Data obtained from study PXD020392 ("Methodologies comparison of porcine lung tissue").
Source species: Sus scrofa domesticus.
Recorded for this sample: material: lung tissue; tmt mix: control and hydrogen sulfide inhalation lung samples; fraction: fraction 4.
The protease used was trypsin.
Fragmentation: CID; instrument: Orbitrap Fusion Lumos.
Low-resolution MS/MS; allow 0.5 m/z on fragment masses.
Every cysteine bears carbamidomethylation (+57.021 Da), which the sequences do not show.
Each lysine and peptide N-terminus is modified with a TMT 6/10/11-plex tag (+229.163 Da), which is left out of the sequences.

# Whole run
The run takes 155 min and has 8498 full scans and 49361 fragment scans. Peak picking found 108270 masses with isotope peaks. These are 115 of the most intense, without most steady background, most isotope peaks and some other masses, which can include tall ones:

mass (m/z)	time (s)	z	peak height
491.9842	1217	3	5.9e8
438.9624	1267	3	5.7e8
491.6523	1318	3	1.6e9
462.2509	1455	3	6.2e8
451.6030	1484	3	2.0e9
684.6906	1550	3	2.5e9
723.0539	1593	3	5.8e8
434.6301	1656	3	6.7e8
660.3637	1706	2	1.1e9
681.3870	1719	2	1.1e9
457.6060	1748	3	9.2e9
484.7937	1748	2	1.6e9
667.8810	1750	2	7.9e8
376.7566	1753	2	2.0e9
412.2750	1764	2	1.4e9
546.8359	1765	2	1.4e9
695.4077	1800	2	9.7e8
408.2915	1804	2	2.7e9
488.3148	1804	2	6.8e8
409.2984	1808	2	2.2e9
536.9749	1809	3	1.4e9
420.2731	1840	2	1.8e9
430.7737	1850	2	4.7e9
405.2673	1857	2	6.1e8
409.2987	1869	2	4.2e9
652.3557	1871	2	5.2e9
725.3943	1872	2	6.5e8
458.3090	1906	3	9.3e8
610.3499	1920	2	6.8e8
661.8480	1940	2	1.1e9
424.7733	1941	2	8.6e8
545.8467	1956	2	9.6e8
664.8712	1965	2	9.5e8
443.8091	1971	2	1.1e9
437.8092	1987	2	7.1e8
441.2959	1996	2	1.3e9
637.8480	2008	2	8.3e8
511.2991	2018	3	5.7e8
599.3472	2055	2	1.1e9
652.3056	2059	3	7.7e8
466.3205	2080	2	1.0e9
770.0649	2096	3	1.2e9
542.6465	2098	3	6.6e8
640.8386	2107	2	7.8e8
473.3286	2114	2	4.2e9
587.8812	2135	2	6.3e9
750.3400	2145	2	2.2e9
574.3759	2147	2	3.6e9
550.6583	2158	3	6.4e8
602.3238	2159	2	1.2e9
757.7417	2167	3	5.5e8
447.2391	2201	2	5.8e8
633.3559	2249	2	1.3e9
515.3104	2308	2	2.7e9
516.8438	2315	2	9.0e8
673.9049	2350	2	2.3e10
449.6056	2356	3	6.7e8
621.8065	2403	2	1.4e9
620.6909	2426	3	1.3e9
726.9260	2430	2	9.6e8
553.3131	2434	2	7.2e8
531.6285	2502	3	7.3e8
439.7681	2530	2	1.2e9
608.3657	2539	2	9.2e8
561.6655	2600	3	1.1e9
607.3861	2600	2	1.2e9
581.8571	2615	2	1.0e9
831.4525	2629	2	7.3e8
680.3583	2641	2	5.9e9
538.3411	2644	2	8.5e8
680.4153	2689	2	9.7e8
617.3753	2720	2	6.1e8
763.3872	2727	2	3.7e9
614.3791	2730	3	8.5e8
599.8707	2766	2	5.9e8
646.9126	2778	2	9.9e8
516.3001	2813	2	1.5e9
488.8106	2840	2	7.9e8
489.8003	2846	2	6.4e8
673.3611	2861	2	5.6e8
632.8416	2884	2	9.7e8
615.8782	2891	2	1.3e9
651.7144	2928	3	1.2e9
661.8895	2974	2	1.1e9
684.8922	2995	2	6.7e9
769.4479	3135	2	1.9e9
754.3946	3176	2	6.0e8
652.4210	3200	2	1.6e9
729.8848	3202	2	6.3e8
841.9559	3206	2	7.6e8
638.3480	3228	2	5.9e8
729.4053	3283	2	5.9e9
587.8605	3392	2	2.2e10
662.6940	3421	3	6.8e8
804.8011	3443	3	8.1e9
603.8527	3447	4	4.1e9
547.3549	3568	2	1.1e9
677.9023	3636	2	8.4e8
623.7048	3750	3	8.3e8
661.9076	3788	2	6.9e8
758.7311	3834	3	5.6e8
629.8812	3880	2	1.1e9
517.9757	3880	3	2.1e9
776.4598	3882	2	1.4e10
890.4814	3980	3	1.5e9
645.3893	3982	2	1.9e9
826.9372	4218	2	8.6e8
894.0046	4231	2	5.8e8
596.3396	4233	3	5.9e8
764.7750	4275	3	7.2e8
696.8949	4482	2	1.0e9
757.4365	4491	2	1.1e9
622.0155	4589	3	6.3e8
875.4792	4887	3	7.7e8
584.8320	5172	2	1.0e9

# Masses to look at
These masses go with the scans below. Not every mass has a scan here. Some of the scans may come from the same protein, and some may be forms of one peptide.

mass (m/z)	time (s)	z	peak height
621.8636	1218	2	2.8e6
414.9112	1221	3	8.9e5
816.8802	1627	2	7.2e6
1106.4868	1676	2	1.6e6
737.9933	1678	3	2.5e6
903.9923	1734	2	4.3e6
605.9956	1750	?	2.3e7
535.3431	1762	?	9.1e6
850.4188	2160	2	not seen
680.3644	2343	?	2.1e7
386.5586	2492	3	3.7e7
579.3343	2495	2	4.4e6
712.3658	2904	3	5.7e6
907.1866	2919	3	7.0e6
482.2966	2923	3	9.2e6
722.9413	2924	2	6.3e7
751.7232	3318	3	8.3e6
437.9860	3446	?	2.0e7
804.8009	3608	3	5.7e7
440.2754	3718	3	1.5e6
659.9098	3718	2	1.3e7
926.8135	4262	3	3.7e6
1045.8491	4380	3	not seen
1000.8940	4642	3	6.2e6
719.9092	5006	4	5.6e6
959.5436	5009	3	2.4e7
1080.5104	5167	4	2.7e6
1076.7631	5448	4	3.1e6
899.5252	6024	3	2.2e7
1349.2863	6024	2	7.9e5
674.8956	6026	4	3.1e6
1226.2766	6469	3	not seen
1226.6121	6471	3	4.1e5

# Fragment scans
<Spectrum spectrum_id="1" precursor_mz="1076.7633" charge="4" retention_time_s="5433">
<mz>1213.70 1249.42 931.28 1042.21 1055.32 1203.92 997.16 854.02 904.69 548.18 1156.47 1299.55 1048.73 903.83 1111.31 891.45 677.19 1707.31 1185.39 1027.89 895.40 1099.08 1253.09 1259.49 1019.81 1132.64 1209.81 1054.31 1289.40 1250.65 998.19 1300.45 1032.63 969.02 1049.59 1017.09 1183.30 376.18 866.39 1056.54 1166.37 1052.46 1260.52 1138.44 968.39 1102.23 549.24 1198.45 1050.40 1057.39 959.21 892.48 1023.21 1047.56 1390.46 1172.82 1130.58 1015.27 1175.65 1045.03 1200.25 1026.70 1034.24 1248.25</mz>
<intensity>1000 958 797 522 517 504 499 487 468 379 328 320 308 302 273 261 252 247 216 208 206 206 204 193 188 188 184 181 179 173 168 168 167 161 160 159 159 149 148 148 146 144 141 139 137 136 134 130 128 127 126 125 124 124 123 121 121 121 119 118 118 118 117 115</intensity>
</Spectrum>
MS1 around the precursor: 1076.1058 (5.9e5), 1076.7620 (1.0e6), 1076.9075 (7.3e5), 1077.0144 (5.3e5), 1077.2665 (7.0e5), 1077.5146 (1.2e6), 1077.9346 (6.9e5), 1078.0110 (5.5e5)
Explained peaks: 376.18 [y1 +K], 548.18 [y3 +GD], 677.19 [y4 +E], 891.45 [y6 +TL], 903.83 [y15(2+)], 997.16 [y16(2+) +W], 1054.31 [y17(2+) +D], 1111.31 [y18(2+) +L], 1299.55 [y22(2+)], 1289.40 [b9], 1390.46 [b10 +T], 854.02 [b13(2+) +GQM], 1042.21 [b17(2+)], 1156.47 [b19(2+) +LD], 1249.42 [b20(2+) +W], 1259.49 [y10-NH3], 1175.65 [y19-H2O(2+)], 549.24 [y3 13C], 892.48 [y6 13C], 1260.52 [y10-NH3 13C]
Suggested sequence: QAIDDDCNQTGQMTAGFLDWPQGTFASQVTLEGDK at M+1, 0.80
Source protein: Electron transfer flavoprotein subunit beta (ETFB, Q6UAQ8), if the peptide is right

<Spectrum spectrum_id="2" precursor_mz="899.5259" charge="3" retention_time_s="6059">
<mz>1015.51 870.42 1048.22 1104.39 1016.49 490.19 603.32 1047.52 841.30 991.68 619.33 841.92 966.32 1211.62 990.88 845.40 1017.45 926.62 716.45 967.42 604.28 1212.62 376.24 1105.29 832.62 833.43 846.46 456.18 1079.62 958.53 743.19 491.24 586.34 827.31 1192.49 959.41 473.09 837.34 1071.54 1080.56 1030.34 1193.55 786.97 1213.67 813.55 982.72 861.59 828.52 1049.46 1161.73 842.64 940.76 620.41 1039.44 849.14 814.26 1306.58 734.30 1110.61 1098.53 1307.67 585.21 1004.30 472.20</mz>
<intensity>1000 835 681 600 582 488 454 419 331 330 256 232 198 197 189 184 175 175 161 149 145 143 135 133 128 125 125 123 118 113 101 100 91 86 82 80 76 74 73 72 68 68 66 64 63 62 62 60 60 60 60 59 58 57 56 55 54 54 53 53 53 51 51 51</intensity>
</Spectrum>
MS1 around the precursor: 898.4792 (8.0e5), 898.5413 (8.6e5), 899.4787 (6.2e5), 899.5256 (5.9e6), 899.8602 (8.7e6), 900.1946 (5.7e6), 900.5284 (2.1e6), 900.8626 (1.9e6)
Explained peaks: 376.24 [y1 +K], 490.19 [y2 +N], 603.32 [y3 +L], 716.45 [y4 +I], 845.40 [y5 +E], 958.53 [y6 +L], 1071.54 [y7 +L], 743.19 [y11(2+)], 841.30 [y13(2+) +PV], 1039.44 [y17(2+)], 456.18 [b2 +LL], 619.33 [b3 +Y], 1015.51 [b7], 1211.62 [b9 +PV], 813.55 [b13(2+)], 870.42 [b14(2+) +L], 926.62 [b15(2+) +L], 1047.52 [b17(2+) +EI], 1104.39 [b18(2+) +L], 472.20 [y2-H2O], 585.21 [y3-H2O], 586.34 [y3-NH3], 734.30 [y11-H2O(2+)], 832.62 [y13-H2O(2+)], 990.88 [b16(2+) or y16(2+)], 491.24 [y2 13C], 604.28 [y3 13C], 620.41 [b3 13C], 846.46 [y5 13C], 959.41 [y6 13C], 1016.49 [b7 13C], 1212.62 [b9 13C]
Suggested sequence: LLYPADIPVGNDQLLEILNK, 0.99
Source protein: Periostin (POSTN, A0A8D1DPX1)

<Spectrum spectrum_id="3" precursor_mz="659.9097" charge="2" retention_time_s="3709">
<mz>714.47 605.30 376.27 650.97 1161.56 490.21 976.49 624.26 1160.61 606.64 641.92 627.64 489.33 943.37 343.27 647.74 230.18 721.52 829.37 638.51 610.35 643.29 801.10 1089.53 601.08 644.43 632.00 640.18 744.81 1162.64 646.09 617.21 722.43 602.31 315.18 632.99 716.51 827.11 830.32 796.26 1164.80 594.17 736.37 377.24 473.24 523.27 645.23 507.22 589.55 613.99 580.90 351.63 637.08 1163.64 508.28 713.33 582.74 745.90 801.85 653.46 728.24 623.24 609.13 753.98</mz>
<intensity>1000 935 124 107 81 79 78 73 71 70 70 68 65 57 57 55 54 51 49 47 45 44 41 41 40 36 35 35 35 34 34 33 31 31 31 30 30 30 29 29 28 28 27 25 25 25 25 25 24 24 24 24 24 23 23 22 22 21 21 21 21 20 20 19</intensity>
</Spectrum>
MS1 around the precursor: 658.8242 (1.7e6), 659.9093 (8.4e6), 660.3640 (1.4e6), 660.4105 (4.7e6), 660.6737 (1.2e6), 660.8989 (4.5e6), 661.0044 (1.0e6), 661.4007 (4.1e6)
Explained peaks: 376.27 [y1 +K], 489.33 [y2 +L], 714.47 [y4 +PQ], 829.37 [y5 +D], 976.49 [y6 +F], 343.27 [b1 +L], 490.21 [b2 +F], 605.30 [b3 +D], 315.18 [a1], 650.97 [prec-H2O(2+)], 377.24 [y1 13C]
Suggested sequence: LFDPQLK, 0.98
Source protein: Protein transport protein sec16 (SEC16A, A0A8D1UTE2)

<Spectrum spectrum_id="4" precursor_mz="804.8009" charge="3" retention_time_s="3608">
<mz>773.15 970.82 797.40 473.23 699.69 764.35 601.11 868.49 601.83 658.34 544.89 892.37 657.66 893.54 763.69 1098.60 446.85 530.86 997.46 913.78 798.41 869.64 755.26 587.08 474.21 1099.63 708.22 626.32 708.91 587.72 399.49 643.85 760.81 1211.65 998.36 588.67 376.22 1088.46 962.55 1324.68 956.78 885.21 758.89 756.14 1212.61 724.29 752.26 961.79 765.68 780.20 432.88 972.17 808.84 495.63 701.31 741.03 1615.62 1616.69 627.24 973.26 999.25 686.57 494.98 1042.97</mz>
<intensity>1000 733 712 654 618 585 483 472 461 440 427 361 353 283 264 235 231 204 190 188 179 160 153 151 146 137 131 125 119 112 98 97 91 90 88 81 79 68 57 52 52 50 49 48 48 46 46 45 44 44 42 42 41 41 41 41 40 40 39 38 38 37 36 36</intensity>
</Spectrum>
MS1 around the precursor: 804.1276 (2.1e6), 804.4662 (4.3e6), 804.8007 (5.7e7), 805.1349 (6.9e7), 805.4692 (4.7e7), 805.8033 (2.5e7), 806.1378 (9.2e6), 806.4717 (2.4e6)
Explained peaks: 376.22 [y1 +K], 473.23 [y2 +P], 797.40 [y5 +PLN], 399.49 [y5(2+)], 868.49 [y6 +A], 997.46 [y7 +E], 1098.60 [y8 +T], 1211.65 [y9 +L], 1324.68 [y10 +L], 760.81 [y12(2+) +PV], 1042.97 [y17(2+)], 626.32 [b4], 755.26 [b5 +E], 892.37 [b6 +H], 446.85 [b6(2+)], 1088.46 [b8 +PV], 544.89 [b8(2+)], 601.11 [b9(2+) +L], 658.34 [b10(2+) +L], 708.22 [b11(2+) +T], 773.15 [b12(2+) +E], 808.84 [b13(2+) +A], 913.78 [b15(2+) +PL], 970.82 [b16(2+) +N], 474.21 [y2 13C], 627.24 [b4 13C], 756.14 [b5 13C], 798.41 [y5 13C], 869.64 [y6 13C], 998.36 [y7 13C], 1099.63 [y8 13C], 1212.61 [y9 13C]
Suggested sequence: VAPEEHPVLLTEAPLNPK, 0.99
Source protein: Actin, cytoplasmic 1 (ACTB, Q6QAQ1)

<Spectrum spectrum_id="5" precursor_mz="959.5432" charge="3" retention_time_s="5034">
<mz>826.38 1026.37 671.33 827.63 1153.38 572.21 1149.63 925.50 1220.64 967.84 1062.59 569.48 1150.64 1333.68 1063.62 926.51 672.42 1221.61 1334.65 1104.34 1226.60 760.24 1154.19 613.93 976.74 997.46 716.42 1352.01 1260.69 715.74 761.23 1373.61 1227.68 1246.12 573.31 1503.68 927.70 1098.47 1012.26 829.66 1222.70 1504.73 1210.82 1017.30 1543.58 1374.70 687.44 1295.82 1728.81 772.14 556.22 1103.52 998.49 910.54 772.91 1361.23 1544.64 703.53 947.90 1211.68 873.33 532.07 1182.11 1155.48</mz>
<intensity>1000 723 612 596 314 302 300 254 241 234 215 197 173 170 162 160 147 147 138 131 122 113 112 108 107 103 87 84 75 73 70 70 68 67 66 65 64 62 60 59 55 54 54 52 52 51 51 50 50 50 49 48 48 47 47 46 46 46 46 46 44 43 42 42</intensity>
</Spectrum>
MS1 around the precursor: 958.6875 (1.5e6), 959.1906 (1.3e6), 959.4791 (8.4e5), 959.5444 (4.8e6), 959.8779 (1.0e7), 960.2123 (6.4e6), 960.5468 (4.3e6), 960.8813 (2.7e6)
Explained peaks: 826.38 [y7], 925.50 [y8 +V], 1062.59 [y9 +H], 1149.63 [y10 +S], 1220.64 [y11 +A], 1333.68 [y12 +L], 1103.52 [y21(2+)], 1153.38 [y22(2+) +V], 1210.82 [y23(2+) +D], 1260.69 [y24(2+) +V], 572.21 [b3 +QVD], 671.33 [b4 +V], 997.46 [b7 +PTQ], 1098.47 [b8 +T], 1155.48 [b9 +G], 1226.60 [b10 +A], 613.93 [b10(2+)], 1373.61 [b11 +F], 976.74 [b17(2+)], 1026.37 [b18(2+) +V], 1182.11 [b21(2+) +PTL], 1352.01 [b24(2+) +QVL], 573.31 [b3 13C], 672.42 [b4 13C], 926.51 [y8 13C], 998.49 [b7 13C], 1063.62 [y9 13C], 1150.64 [y10 13C], 1221.61 [y11 13C], 1227.68 [b10 13C], 1334.65 [y12 13C], 1374.70 [b11 13C]
Suggested sequence: QVDVPTQTGAFGILASHVPTLQVLR, 0.99
Source protein: ATP synthase F(1) complex subunit delta, mitochondrial (A0A8D1ULM4)

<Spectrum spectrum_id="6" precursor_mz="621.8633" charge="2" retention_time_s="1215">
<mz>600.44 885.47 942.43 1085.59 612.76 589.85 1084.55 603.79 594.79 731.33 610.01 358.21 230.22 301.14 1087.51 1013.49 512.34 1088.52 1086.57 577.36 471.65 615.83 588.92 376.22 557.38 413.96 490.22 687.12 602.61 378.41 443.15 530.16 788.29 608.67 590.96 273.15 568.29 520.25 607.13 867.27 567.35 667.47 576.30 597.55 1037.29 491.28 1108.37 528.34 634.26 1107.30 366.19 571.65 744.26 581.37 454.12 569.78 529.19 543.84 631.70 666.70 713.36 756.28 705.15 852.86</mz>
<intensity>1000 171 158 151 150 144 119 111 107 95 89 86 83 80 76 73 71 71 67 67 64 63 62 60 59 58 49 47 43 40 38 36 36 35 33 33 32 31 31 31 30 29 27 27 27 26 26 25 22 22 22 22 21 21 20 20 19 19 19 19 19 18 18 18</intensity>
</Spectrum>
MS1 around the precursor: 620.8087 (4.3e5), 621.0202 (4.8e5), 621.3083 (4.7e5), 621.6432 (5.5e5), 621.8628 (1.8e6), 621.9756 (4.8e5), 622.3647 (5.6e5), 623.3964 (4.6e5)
Explained peaks: 376.22 [y1 +K], 520.25 [y3 +GS], 577.36 [y4 +G], 634.26 [y5 +G], 731.33 [y6 +P], 366.19 [y6(2+)], 885.47 [y8 +PG], 942.43 [y9 +G], 301.14 [b1 +A], 358.21 [b2 +G], 512.34 [b4 +PG], 713.36 [y6-H2O], 273.15 [a1], 612.76 [prec-H2O(2+)]
Suggested sequence: AGPGPGGGSK, 0.99
Source protein: C-type lectin domain family 14 member A (CLEC14A, F1SHL0)

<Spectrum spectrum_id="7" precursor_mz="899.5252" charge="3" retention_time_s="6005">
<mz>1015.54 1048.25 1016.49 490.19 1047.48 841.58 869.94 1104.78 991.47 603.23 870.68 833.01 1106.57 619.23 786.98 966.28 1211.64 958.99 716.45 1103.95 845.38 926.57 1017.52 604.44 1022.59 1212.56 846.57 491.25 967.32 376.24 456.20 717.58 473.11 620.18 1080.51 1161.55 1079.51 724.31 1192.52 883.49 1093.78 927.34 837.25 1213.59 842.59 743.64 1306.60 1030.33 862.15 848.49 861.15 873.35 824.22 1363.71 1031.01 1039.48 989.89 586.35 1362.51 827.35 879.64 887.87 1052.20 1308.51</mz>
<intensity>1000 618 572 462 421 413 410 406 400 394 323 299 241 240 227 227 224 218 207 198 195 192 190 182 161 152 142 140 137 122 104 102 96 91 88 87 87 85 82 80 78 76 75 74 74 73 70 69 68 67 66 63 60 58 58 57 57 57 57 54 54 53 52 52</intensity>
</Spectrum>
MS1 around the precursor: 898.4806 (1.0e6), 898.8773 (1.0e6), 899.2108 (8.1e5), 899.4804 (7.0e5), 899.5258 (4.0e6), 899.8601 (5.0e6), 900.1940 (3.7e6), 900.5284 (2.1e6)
Same precursor as scan 2. The peaks in common include that scan's b18(2+), y1, y2, y3, y5, y11(2+), y13(2+) and y17(2+).
Explained peaks: 376.24 [y1 +K], 490.19 [y2 +N], 603.23 [y3 +L], 845.38 [y5 +EI], 743.64 [y11(2+)], 841.58 [y13(2+) +PV], 1039.48 [y17(2+)], 456.20 [b2 +LL], 619.23 [b3 +Y], 1015.54 [b7], 1211.64 [b9 +PV], 869.94 [b14(2+)], 926.57 [b15(2+) +L], 1047.48 [b17(2+) +EI], 1103.95 [b18(2+) +L], 1161.55 [b19(2+) +N], 586.35 [y3-NH3], 827.35 [y5-H2O], 716.45 [y4 or b4], 991.47 [y16(2+) or b16(2+)], 491.25 [y2 13C], 620.18 [b3 13C], 1016.49 [b7 13C], 1212.56 [b9 13C]
Suggested sequence: LLYPADIPVGNDQLLEILNK, 0.99
Source protein: Periostin (POSTN, A0A8D1DPX1)

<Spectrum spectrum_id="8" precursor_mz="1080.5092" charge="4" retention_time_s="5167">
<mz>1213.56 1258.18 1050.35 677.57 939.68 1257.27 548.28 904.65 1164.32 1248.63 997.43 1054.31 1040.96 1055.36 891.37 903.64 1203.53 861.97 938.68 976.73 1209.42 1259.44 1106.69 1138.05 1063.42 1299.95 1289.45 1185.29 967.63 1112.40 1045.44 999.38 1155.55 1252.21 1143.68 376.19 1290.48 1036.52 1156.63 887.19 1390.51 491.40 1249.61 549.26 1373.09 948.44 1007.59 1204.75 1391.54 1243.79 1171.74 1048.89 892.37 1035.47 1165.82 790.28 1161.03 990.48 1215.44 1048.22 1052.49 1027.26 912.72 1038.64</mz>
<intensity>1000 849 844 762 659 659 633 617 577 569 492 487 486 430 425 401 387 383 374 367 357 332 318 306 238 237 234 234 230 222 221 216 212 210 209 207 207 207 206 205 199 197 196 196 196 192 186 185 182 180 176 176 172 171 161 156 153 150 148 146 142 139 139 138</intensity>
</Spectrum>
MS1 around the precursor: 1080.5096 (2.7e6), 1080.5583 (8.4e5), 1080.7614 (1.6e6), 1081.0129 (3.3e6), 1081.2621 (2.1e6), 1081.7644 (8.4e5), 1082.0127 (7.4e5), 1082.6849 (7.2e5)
Explained peaks: 376.19 [y1 +K], 491.40 [y2 +D], 548.28 [y3 +G], 677.57 [y4 +E], 790.28 [y5 +L], 891.37 [y6 +T], 990.48 [y7 +V], 1054.31 [y17(2+)], 1213.56 [y20(2+) +GFL], 1248.63 [y21(2+) +A], 1373.09 [y23(2+) +M(ox)T], 1289.45 [b9], 1390.51 [b10 +T], 1050.35 [b17(2+)], 1106.69 [b18(2+) +L], 1164.32 [b19(2+) +D], 1257.27 [b20(2+) +W], 1040.96 [b17-H2O(2+)], 549.26 [y3 13C], 892.37 [y6 13C], 1290.48 [b9 13C], 1391.54 [b10 13C]
Suggested sequence: QAIDDDCNQTGQM(ox)TAGFLDWPQGTFASQVTLEGDK, 0.99
Source protein: Electron transfer flavoprotein subunit beta (ETFB, Q6UAQ8)

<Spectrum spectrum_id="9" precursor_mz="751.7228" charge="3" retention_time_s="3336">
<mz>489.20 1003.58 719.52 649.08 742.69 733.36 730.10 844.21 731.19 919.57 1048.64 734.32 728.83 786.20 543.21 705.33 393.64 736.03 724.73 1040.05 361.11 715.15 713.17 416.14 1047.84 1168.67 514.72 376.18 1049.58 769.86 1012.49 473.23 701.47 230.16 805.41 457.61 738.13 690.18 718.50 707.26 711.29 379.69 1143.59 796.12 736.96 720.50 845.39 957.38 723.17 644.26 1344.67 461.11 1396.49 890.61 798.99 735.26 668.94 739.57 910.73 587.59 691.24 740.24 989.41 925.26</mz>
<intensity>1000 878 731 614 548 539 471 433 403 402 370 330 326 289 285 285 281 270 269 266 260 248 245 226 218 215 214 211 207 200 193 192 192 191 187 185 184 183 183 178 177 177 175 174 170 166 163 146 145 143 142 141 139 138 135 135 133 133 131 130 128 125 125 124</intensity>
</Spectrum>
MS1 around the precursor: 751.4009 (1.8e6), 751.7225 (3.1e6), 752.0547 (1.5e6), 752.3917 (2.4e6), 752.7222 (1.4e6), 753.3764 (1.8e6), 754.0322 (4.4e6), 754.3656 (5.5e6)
Explained peaks: 416.14 [y4], 644.26 [y6 +LD], 715.15 [y7 +A], 844.21 [y8 +E], 957.38 [y9 +L], 1396.49 [y15], 786.20 [b6], 393.64 [b6(2+)], 457.61 [b8(2+) +AG], 514.72 [b10(2+) +GG], 543.21 [b11(2+) +G], 705.33 [b14(2+) +PNL], 769.86 [b15(2+) +E], 805.41 [b16(2+) +A], 919.57 [b18(2+) +LD], 1040.05 [b21(2+) +AVA], 649.08 [b5 or b13(2+)], 845.39 [y8 13C]
Suggested sequence: FSAGGHAGGGGPNLEALDAVAR, 0.99
Source protein: Protein transport protein sec16 (SEC16A, A0A8D1UTE2)

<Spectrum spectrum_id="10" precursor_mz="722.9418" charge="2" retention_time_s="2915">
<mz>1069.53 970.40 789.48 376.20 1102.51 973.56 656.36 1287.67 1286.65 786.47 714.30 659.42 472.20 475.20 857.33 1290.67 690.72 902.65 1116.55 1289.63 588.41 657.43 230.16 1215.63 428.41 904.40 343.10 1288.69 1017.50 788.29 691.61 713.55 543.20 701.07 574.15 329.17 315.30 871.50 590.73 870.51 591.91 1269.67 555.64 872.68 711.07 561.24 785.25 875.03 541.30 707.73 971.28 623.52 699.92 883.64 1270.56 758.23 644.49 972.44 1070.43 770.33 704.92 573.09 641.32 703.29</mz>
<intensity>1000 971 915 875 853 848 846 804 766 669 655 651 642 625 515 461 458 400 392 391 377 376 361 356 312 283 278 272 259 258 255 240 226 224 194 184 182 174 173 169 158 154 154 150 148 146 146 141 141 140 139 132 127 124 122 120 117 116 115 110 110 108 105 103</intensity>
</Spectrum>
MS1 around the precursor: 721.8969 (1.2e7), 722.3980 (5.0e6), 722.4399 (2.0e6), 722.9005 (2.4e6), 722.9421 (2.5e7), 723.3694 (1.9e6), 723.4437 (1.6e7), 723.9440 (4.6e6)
Explained peaks: 376.20 [y1 +K], 475.20 [y2 +V], 588.41 [y3 +L], 659.42 [y4 +A], 788.29 [y5 +E], 902.65 [y6 +N], 973.56 [y7 +A], 1102.51 [y8 +E], 343.10 [b1 +I], 472.20 [b2 +E], 543.20 [b3 +A], 786.47 [b5 +NE], 857.33 [b6 +A], 970.40 [b7 +L], 1069.53 [b8 +V], 770.33 [y5-H2O], 315.30 [a1], 714.30 [prec-H2O(2+)], 971.28 [b7 13C], 1070.43 [b8 13C]
Suggested sequence: IEANEALVK, 0.99
Source protein: ATP synthase F(1) complex subunit delta, mitochondrial (A0A8D1ULM4)

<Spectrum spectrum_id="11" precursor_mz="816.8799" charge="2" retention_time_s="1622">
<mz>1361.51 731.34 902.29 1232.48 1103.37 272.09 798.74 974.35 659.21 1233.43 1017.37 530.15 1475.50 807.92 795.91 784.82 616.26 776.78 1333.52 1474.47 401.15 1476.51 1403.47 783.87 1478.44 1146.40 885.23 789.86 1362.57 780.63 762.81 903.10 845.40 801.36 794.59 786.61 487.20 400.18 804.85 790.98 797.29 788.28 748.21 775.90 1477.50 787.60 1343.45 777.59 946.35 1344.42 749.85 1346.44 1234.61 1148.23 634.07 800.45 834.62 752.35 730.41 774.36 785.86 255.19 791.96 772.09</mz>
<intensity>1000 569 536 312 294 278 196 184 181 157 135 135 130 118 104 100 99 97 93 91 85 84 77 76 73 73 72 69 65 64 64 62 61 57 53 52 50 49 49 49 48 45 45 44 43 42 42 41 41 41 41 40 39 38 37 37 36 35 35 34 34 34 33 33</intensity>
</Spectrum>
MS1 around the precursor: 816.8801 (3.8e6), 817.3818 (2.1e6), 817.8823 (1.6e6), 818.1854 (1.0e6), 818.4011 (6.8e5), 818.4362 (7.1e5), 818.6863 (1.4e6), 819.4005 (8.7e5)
Explained peaks: 272.09 [y2 +PR], 401.15 [y3 +E], 530.15 [y4 +E], 659.21 [y5 +E], 788.28 [y6 +E], 902.29 [y7 +N], 1017.37 [y8 +D], 1146.40 [y9 +E], 1233.43 [y10 +S], 1346.44 [y11 +L], 400.18 [b2 +GL], 487.20 [b3 +S], 616.26 [b4 +E], 731.34 [b5 +D], 845.40 [b6 +N], 974.35 [b7 +E], 1103.37 [b8 +E], 1232.48 [b9 +E], 1361.51 [b10 +E], 885.23 [y7-NH3], 1343.45 [b10-H2O], 946.35 [a7], 1333.52 [a10], 807.92 [prec-H2O(2+)], 903.10 [y7 13C], 1234.61 [y10 13C], 1362.57 [b10 13C]
Suggested sequence: GLSEDNEEEEPR, 0.99
Source protein: 18S rRNA (guanine-N(7))-methyltransferase (BUD23, A0A8D1YV97)

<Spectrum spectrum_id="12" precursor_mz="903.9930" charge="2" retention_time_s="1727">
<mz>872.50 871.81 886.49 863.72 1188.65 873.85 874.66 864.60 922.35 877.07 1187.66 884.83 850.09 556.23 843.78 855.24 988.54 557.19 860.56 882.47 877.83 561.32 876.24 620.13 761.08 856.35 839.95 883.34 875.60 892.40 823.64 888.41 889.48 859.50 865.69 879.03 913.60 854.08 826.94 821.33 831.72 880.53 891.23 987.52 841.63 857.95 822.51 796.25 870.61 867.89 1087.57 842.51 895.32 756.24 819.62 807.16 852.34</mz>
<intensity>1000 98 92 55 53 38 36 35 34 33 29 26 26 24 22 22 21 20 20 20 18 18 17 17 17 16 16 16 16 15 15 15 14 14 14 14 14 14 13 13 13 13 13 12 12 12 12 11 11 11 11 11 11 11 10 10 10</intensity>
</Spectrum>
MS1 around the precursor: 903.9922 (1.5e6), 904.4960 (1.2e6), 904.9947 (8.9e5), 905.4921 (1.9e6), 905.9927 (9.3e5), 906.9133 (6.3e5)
Explained peaks: 1187.66 [y9]
Suggested sequence: M(ox)QDTVVQAQGQK, 0.90
Source protein: PPFIA binding protein 1 (PPFIBP1, A0A8D0TJL7)

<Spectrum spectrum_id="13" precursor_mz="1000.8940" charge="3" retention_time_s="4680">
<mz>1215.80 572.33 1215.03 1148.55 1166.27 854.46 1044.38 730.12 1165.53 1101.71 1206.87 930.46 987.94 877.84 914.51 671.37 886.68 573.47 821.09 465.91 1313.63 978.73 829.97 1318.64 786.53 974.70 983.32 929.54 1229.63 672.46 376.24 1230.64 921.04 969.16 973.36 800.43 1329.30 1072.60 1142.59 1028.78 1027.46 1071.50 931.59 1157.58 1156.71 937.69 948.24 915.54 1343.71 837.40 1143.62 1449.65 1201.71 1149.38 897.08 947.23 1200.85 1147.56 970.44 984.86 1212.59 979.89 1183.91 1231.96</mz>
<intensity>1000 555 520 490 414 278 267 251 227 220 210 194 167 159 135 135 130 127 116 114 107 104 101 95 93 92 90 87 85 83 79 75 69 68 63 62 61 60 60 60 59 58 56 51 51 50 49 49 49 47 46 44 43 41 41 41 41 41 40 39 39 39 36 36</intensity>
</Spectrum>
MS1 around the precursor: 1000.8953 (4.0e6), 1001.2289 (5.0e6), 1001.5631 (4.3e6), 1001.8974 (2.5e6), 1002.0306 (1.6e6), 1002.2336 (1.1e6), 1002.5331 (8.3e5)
Explained peaks: 376.24 [y1 +K], 572.33 [y3 +PV], 671.37 [y4 +V], 800.43 [y5 +E], 914.51 [y6 +N], 1142.59 [y8 +DL], 1229.63 [y9 +S], 930.46 [b4], 465.91 [b4(2+)], 1101.71 [b6 +GN], 1343.71 [b8 +EL], 730.12 [b9(2+) +D], 786.53 [b10(2+) +L], 886.68 [b12(2+) +SL], 987.94 [b14(2+) +SD], 1044.38 [b15(2+) +L], 1165.53 [b17(2+) +NE], 1215.03 [b18(2+) +V], 1313.63 [b20(2+) +PV], 970.44 [b5-NH3], 921.04 [b13-H2O(2+)], 978.73 [b14-H2O(2+)], 1156.71 [b17-H2O(2+)], 821.09 [b11-H2O(2+) or y13-NH3(2+)], 573.47 [y3 13C], 915.54 [y6 13C], 931.59 [b4 13C], 1143.62 [y8 13C]
Suggested sequence: DKLDGNELDLSLSDLNEVPVK, 0.99
Source protein: Leucine-rich repeat-containing protein 59 (A0A4X1U0J7)

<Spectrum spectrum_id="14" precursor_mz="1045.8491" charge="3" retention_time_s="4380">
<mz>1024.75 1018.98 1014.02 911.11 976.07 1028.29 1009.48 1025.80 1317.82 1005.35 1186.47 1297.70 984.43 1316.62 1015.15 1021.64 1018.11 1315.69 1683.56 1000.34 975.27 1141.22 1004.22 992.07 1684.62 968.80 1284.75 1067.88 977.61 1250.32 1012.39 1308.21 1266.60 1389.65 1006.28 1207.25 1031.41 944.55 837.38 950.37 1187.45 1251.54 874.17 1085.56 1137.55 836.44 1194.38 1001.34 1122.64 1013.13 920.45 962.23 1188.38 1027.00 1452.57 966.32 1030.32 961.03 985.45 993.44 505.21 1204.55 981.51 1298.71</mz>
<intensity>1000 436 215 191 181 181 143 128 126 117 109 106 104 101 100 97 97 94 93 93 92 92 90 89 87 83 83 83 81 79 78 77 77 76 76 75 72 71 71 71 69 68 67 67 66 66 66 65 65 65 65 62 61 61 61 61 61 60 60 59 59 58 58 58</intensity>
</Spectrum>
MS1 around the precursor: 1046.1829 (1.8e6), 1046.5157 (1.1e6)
Explained peaks: 837.38 [y5], 984.43 [y6 +F], 1085.56 [y7 +T], 1186.47 [y8 +T], 1315.69 [y9 +E], 1452.57 [y10 +H], 1000.34 [y15(2+)], 1316.62 [y21(2+)], 920.45 [y22(3+) +Q], 836.44 [b5], 1137.55 [b8 +LGM], 1266.60 [b9 +E], 1683.56 [b13], 911.11 [b14(2+) +H], 975.27 [b15(2+) +E], 1207.25 [b19(2+)], 1067.88 [b17-NH3(2+) or b17-H2O(2+)], 985.45 [y6 13C], 1187.45 [y8 13C], 1684.62 [b13 13C]
Suggested sequence: FQPSFLGMESCGIHETTFNSIM(ox)K, 0.99
Source protein: Actin, cytoplasmic 1 (ACTB, Q6QAQ1)

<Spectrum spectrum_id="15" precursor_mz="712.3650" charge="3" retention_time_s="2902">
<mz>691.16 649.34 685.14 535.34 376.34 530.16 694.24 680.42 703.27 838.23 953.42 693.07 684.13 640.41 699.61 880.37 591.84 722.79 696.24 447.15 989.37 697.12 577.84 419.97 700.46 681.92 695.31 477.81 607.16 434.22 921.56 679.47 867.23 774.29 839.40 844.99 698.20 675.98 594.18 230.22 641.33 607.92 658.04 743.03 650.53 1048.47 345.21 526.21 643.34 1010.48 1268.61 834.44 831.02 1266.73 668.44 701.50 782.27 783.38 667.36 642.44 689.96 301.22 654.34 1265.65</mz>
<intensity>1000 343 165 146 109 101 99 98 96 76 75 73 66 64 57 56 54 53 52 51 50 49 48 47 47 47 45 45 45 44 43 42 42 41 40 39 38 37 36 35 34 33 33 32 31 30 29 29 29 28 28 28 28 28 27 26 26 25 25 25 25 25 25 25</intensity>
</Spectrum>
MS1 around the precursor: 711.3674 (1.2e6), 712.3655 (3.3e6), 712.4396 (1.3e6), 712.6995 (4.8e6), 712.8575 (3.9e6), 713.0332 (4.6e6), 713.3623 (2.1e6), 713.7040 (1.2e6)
Explained peaks: 376.34 [y1 +K], 447.15 [y2 +A], 594.18 [y3 +F], 691.16 [y4 +P], 838.23 [y5 +M(ox)], 953.42 [y6 +D], 1268.61 [y9 +SDL], 703.27 [y10(2+) +H], 345.21 [b1 +D], 643.34 [b4 +LGQ], 867.23 [b6 +SH], 535.34 [b8(2+) +SD], 649.34 [b10(2+) +LD], 722.79 [b11(2+) +M(ox)], 844.99 [b13(2+) +PF], 880.37 [b14(2+) +A], 694.24 [y10-H2O(2+)]
Suggested sequence: DLGQSHSDLDM(ox)PFAK, 0.99
Source protein: PPFIA binding protein 1 (PPFIBP1, A0A8D0TJL7)

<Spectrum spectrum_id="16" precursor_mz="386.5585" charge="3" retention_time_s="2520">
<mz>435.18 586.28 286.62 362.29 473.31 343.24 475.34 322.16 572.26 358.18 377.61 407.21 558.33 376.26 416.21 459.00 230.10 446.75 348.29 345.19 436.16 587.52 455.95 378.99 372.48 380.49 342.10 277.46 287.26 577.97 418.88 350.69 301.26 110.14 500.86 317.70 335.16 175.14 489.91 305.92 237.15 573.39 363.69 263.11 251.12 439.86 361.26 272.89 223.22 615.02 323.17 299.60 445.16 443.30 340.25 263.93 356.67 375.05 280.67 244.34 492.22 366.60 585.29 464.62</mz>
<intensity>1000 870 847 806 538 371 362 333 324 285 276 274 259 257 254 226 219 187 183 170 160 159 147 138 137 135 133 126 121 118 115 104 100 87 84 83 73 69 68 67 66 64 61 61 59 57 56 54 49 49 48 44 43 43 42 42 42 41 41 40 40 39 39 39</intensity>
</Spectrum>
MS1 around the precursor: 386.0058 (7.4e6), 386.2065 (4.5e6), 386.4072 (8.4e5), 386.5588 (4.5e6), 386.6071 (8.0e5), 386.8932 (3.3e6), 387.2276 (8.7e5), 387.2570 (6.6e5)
Explained peaks: 175.14 [y1 +R], 322.16 [y2 +F], 435.18 [y3 +I], 572.26 [y4 +H], 286.62 [y4(2+)], 343.24 [y5(2+) +I], 378.99 [y6(2+) +A], 407.21 [y7(2+) +G], 345.19 [b1 +N(deam)], 473.31 [b3 +GA], 586.28 [b4 +I], 362.29 [b5(2+) +H], 418.88 [b6(2+) +I], 492.22 [b7(2+) +F], 380.49 [prec-H2O(3+)], 110.14 [Imm-H], 436.16 [y3 13C], 573.39 [y4 13C]
Suggested sequence: N(deam)GAIHIFR, 0.99
Source protein: Periostin (POSTN, A0A8D1DPX1)

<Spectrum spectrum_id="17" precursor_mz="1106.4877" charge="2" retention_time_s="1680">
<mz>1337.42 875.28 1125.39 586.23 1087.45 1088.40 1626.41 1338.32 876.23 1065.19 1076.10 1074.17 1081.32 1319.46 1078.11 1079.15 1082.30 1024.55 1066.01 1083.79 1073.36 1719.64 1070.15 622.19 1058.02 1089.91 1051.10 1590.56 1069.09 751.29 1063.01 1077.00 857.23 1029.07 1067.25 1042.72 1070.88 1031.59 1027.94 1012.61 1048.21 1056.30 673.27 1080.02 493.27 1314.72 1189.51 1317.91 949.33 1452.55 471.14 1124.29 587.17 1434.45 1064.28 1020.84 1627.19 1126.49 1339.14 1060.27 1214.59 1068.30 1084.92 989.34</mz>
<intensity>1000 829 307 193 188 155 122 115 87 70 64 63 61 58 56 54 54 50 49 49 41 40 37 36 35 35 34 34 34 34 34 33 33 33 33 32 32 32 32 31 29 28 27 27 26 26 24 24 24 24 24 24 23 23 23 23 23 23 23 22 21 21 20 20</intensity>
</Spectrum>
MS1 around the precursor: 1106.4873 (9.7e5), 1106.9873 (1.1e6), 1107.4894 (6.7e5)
Explained peaks: 493.27 [y5], 622.19 [y6 +E], 751.29 [y7 +E], 1125.39 [y11], 1337.42 [y13 +PD], 1452.55 [y14 +D], 1626.41 [y16 +SS], 471.14 [b2 +LQ], 586.23 [b3 +D], 673.27 [b4 +S], 875.28 [b6 +SD], 1087.45 [b8 +PD], 1590.56 [b13], 1719.64 [b14 +E], 949.33 [y9-H2O], 1319.46 [y13-H2O], 1434.45 [y14-H2O], 587.17 [b3 13C], 876.23 [b6 13C], 1088.40 [b8 13C], 1126.49 [y11 13C], 1338.32 [y13 13C]
Suggested sequence: LQDSSDPDTGSEEEGSSSR, 0.99
Source protein: Rho guanine nucleotide exchange factor 2 (ARHGEF2, B2DCZ9)

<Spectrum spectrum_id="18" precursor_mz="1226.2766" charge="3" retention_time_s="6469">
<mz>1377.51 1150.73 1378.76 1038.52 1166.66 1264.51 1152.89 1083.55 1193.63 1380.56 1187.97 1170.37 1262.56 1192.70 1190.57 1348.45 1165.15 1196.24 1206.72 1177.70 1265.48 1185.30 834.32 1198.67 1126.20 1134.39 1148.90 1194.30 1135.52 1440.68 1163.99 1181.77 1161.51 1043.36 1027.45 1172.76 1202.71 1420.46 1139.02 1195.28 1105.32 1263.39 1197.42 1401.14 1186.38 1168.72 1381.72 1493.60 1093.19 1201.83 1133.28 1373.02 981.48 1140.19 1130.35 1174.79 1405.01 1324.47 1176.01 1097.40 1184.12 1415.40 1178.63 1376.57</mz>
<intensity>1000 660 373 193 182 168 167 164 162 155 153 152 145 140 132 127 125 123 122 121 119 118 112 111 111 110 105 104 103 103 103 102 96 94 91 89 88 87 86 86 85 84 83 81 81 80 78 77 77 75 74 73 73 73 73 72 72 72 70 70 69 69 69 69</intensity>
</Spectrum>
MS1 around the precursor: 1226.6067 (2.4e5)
Explained peaks: 834.32 [y5], 981.48 [y6 +F], 1038.52 [y7 +G], 1166.66 [y8 +Q], 1380.56 [y10 +DV], 1493.60 [y11 +L], 1150.73 [y19(2+)], 1264.51 [b9], 1377.51 [b10 +L], 1148.90 [b19(2+)], 1206.72 [b20(2+) +D], 1348.45 [b23(2+) +VQG], 1376.57 [y23-H2O(2+)], 1133.28 [b8-H2O], 1134.39 [b8-NH3], 1083.55 [b18-H2O(2+)], 1381.72 [y10 13C]
Suggested sequence: GQDDDFEDLLPSSSFSTLLDVQGFSELEK, 0.90
Source protein: PPFIA binding protein 1 (PPFIBP1, A0A8D0TJL7)

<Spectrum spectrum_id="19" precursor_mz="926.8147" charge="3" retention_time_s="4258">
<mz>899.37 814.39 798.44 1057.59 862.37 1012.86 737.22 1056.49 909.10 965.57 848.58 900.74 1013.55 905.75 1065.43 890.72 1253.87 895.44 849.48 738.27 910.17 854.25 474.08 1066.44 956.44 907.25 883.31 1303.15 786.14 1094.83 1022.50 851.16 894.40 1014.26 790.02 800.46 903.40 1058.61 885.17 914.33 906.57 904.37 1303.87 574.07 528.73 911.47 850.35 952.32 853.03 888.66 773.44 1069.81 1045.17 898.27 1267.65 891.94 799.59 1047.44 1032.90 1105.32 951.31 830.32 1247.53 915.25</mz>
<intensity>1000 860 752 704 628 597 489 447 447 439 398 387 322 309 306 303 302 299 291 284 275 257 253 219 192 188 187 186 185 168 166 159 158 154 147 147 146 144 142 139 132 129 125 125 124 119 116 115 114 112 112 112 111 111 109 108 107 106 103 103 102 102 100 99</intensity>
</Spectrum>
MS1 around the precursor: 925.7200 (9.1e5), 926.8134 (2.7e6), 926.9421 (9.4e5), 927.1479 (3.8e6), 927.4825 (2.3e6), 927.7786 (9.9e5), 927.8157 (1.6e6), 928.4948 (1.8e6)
Explained peaks: 574.07 [y5], 737.22 [y6 +Y], 951.31 [y8 +TI], 1065.43 [y9 +N], 862.37 [y15(2+)], 800.46 [b5], 1056.49 [b7 +QQ], 914.33 [b14(2+)], 1047.44 [y9-H2O], 911.47 [b6-NH3], 848.58 [b13-H2O(2+)], 738.27 [y6 13C], 1066.44 [y9 13C]
Suggested sequence: VTELQQQPLCTSVNTIYDNAVR, 0.90
Source protein: Leucine-rich repeat-containing protein 59 (A0A4X1U0J7)

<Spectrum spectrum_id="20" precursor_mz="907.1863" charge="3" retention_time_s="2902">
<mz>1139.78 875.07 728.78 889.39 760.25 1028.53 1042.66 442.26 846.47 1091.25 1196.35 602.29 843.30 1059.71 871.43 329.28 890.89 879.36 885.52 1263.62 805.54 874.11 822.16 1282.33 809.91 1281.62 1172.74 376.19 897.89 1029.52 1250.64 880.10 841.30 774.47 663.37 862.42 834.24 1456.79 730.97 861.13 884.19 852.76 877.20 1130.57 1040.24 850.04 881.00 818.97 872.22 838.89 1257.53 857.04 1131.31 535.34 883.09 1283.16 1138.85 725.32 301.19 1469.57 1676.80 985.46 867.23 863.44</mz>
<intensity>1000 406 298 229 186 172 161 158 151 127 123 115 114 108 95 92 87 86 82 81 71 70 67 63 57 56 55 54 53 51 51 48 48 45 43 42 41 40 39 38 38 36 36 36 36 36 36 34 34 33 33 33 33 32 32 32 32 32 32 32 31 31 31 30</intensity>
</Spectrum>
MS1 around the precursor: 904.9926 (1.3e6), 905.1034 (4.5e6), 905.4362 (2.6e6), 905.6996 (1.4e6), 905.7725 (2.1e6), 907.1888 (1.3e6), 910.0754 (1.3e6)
Explained peaks: 376.19 [y1 +K], 602.29 [y3 +PE], 1028.53 [y7], 1456.79 [y9 +AK], 728.78 [y9(2+)], 1042.66 [y15(2+)], 1091.25 [y16(2+) +P], 1139.78 [y17(2+) +P], 760.25 [y17(3+)], 1196.35 [y18(2+) +I], 329.28 [b1 +V], 442.26 [b2 +I], 1263.62 [b10], 846.47 [b12(2+) +AK], 1059.71 [b16(2+)], 1172.74 [b18(2+) +PE], 301.19 [a1], 1029.52 [y7 13C]
Suggested sequence: VIPPPGQTEDAKPISEPEK, 0.99
Source protein: Hypoxia up-regulated protein 1 (HYOU1, A0A8D1FU70)

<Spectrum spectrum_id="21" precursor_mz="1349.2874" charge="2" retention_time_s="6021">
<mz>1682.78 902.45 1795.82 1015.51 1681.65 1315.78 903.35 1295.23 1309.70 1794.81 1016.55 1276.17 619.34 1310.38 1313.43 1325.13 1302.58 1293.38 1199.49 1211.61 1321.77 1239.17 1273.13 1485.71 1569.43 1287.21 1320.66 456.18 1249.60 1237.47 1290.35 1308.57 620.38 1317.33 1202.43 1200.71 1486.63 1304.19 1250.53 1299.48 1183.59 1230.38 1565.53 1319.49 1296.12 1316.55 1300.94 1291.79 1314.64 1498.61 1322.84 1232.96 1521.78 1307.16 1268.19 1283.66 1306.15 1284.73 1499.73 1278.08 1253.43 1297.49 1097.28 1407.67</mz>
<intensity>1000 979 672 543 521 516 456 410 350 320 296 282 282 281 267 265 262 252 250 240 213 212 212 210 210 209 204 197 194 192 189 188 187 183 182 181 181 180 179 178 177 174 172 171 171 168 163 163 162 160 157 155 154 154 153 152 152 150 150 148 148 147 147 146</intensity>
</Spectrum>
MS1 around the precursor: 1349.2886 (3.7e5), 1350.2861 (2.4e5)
Explained peaks: 1314.64 [y9], 1485.71 [y11 +GN], 1794.81 [y14 +IPV], 456.18 [b2 +LL], 619.34 [b3 +Y], 902.45 [b6 +PAD], 1015.51 [b7 +I], 1211.61 [b9 +PV], 1183.59 [a9], 903.35 [b6 13C], 1016.55 [b7 13C], 1486.63 [y11 13C]
Suggested sequence: LLYPADIPVGNDQLLEILNK at M+1, 0.50
Source protein: Periostin (POSTN, A0A8D1DPX1), if the peptide is right

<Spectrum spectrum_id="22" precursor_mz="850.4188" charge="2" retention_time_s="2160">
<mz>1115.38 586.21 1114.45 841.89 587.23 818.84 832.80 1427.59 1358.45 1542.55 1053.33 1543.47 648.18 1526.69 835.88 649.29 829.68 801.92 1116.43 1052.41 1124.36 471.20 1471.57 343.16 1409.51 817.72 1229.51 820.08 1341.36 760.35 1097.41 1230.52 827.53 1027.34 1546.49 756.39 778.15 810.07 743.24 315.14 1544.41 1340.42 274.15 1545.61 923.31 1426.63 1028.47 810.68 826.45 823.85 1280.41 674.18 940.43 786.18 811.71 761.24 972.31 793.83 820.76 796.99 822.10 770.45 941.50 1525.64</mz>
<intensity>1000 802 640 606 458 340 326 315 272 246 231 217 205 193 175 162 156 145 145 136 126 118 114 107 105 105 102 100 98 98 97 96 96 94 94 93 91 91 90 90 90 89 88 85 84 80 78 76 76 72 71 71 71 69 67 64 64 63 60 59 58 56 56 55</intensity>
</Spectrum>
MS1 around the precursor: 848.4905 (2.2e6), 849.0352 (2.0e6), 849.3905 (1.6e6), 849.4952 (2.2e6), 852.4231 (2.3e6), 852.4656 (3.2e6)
Explained peaks: 274.15 [y2 +VR], 648.18 [y6], 940.43 [y8 +YE], 1027.34 [y9 +S], 1114.45 [y10 +S], 1229.51 [y11 +D], 343.16 [b1 +I], 471.20 [b2 +Q], 586.21 [b3 +D], 760.35 [b5 +SS], 1052.41 [b7 +YE], 1426.63 [b11], 1525.64 [b12 +V], 1097.41 [y10-NH3], 1340.42 [y12-NH3], 743.24 [b5-NH3], 1280.41 [b10-NH3], 1409.51 [b11-NH3], 315.14 [a1], 923.31 [b6 or y8-NH3], 1028.47 [y9 13C], 1230.52 [y11 13C]
Suggested sequence: IQDSSYEASSEVR, 0.99
Source protein: KN motif and ankyrin repeat domain-containing protein 1 (KANK1, A0A8D1JR73)

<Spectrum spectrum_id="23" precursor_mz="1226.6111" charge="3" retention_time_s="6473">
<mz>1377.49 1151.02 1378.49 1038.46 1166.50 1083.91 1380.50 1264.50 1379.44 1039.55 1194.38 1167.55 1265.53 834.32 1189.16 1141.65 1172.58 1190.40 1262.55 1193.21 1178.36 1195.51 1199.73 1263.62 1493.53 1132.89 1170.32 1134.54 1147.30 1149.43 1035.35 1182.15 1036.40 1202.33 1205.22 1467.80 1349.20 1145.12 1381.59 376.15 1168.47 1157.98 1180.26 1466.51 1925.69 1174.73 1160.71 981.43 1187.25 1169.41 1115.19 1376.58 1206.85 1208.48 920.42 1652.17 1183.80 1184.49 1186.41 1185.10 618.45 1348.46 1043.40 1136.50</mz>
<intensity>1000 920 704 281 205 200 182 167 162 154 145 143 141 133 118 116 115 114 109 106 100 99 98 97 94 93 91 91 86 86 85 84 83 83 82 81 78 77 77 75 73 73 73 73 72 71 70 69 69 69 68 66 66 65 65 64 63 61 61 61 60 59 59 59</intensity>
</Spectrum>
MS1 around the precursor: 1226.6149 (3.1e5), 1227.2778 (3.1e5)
Explained peaks: 376.15 [y1 +K], 618.45 [y3 +LE], 834.32 [y5 +SE], 981.43 [y6 +F], 1038.46 [y7 +G], 1166.50 [y8 +Q], 1265.53 [y9 +V], 1380.50 [y10 +D], 1493.53 [y11 +L], 1151.02 [y19(2+)], 1264.50 [b9], 1377.49 [b10 +L], 1348.46 [b23(2+)], 1141.65 [y19-H2O(2+)], 1376.58 [y23-H2O(2+)], 1083.91 [b18-H2O(2+) or b18-NH3(2+)], 1149.43 [y8-NH3 or b19(2+)], 1039.55 [y7 13C], 1167.55 [y8 13C], 1378.49 [b10 13C], 1381.59 [y10 13C]
Suggested sequence: GQDDDFEDLLPSSSFSTLLDVQGFSELEK at M+1, 0.90
Source protein: PPFIA binding protein 1 (PPFIBP1, A0A8D0TJL7)

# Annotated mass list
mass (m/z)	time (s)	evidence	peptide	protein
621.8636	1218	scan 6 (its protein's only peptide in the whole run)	AGPGPGGGSK	CLEC14A (rests on one peptide)
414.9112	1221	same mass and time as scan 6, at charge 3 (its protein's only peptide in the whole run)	AGPGPGGGSK	CLEC14A (rests on one peptide)
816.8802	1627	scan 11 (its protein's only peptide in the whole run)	GLSEDNEEEEPR	BUD23 (rests on one peptide)
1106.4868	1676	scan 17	LQDSSDPDTGSEEEGSSSR	ARHGEF2
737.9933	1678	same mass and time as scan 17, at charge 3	LQDSSDPDTGSEEEGSSSR	ARHGEF2
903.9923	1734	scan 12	M(ox)QDTVVQAQGQK	PPFIBP1
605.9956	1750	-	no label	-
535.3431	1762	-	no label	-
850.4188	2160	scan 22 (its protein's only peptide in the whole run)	IQDSSYEASSEVR	KANK1 (rests on one peptide)
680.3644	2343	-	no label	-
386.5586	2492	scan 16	N(deam)GAIHIFR	POSTN
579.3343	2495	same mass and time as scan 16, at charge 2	N(deam)GAIHIFR	POSTN
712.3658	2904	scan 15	DLGQSHSDLDM(ox)PFAK	PPFIBP1
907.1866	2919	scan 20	VIPPPGQTEDAKPISEPEK	HYOU1
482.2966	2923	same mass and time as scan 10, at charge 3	IEANEALVK	ATP synthase F(1) complex subunit delta, mitochondrial (A0A8D1ULM4)
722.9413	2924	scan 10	IEANEALVK	ATP synthase F(1) complex subunit delta, mitochondrial (A0A8D1ULM4)
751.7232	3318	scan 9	FSAGGHAGGGGPNLEALDAVAR	SEC16A
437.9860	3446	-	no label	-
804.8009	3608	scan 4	VAPEEHPVLLTEAPLNPK	ACTB
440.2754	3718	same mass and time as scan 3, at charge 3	LFDPQLK	SEC16A
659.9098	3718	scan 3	LFDPQLK	SEC16A
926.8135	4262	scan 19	VTELQQQPLCTSVNTIYDNAVR	Leucine-rich repeat-containing protein 59 (A0A4X1U0J7)
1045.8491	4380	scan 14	FQPSFLGMESCGIHETTFNSIM(ox)K	ACTB
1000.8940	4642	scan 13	DKLDGNELDLSLSDLNEVPVK	Leucine-rich repeat-containing protein 59 (A0A4X1U0J7)
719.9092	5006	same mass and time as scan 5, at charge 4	QVDVPTQTGAFGILASHVPTLQVLR	ATP synthase F(1) complex subunit delta, mitochondrial (A0A8D1ULM4)
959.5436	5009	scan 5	QVDVPTQTGAFGILASHVPTLQVLR	ATP synthase F(1) complex subunit delta, mitochondrial (A0A8D1ULM4)
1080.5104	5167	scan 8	QAIDDDCNQTGQM(ox)TAGFLDWPQGTFASQVTLEGDK	ETFB
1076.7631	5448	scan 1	QAIDDDCNQTGQMTAGFLDWPQGTFASQVTLEGDK at M+1 (uncertain)	ETFB, if the peptide is right
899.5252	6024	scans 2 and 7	LLYPADIPVGNDQLLEILNK	POSTN
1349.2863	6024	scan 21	LLYPADIPVGNDQLLEILNK at M+1 (uncertain)	POSTN, if the peptide is right
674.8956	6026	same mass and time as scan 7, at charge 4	LLYPADIPVGNDQLLEILNK	POSTN
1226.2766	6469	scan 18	GQDDDFEDLLPSSSFSTLLDVQGFSELEK	PPFIBP1
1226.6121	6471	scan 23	GQDDDFEDLLPSSSFSTLLDVQGFSELEK at M+1	PPFIBP1

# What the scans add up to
- Scans 2, 7 and 16: 2 peptides of Periostin (POSTN, A0A8D1DPX1). These scans cover residues 482-489 and 627-646 of its 902 residues. Scan 21 may belong here too.
- Scans 3 and 9: 2 peptides of Protein transport protein sec16 (SEC16A, A0A8D1UTE2). These scans cover residues 526-547 and 1842-1848 of its 2343 residues.
- Scans 4 and 14: 2 peptides of Actin, cytoplasmic 1 (ACTB, Q6QAQ1). These scans cover residues 96-113 and 262-284 of its 375 residues.
- Scans 5 and 10: 2 peptides of ATP synthase F(1) complex subunit delta, mitochondrial (A0A8D1ULM4). These scans cover residues 68-92 and 168-176 of its 179 residues.
- Scans 12, 15, 18 and 23: 3 peptides of PPFIA binding protein 1 (PPFIBP1, A0A8D0TJL7). These scans cover residues 377-417 and 673-687 of its 1052 residues.
- Scans 13 and 19: 2 peptides of Leucine-rich repeat-containing protein 59 (A0A4X1U0J7). These scans cover residues 13-33 and 262-283 of its 301 residues.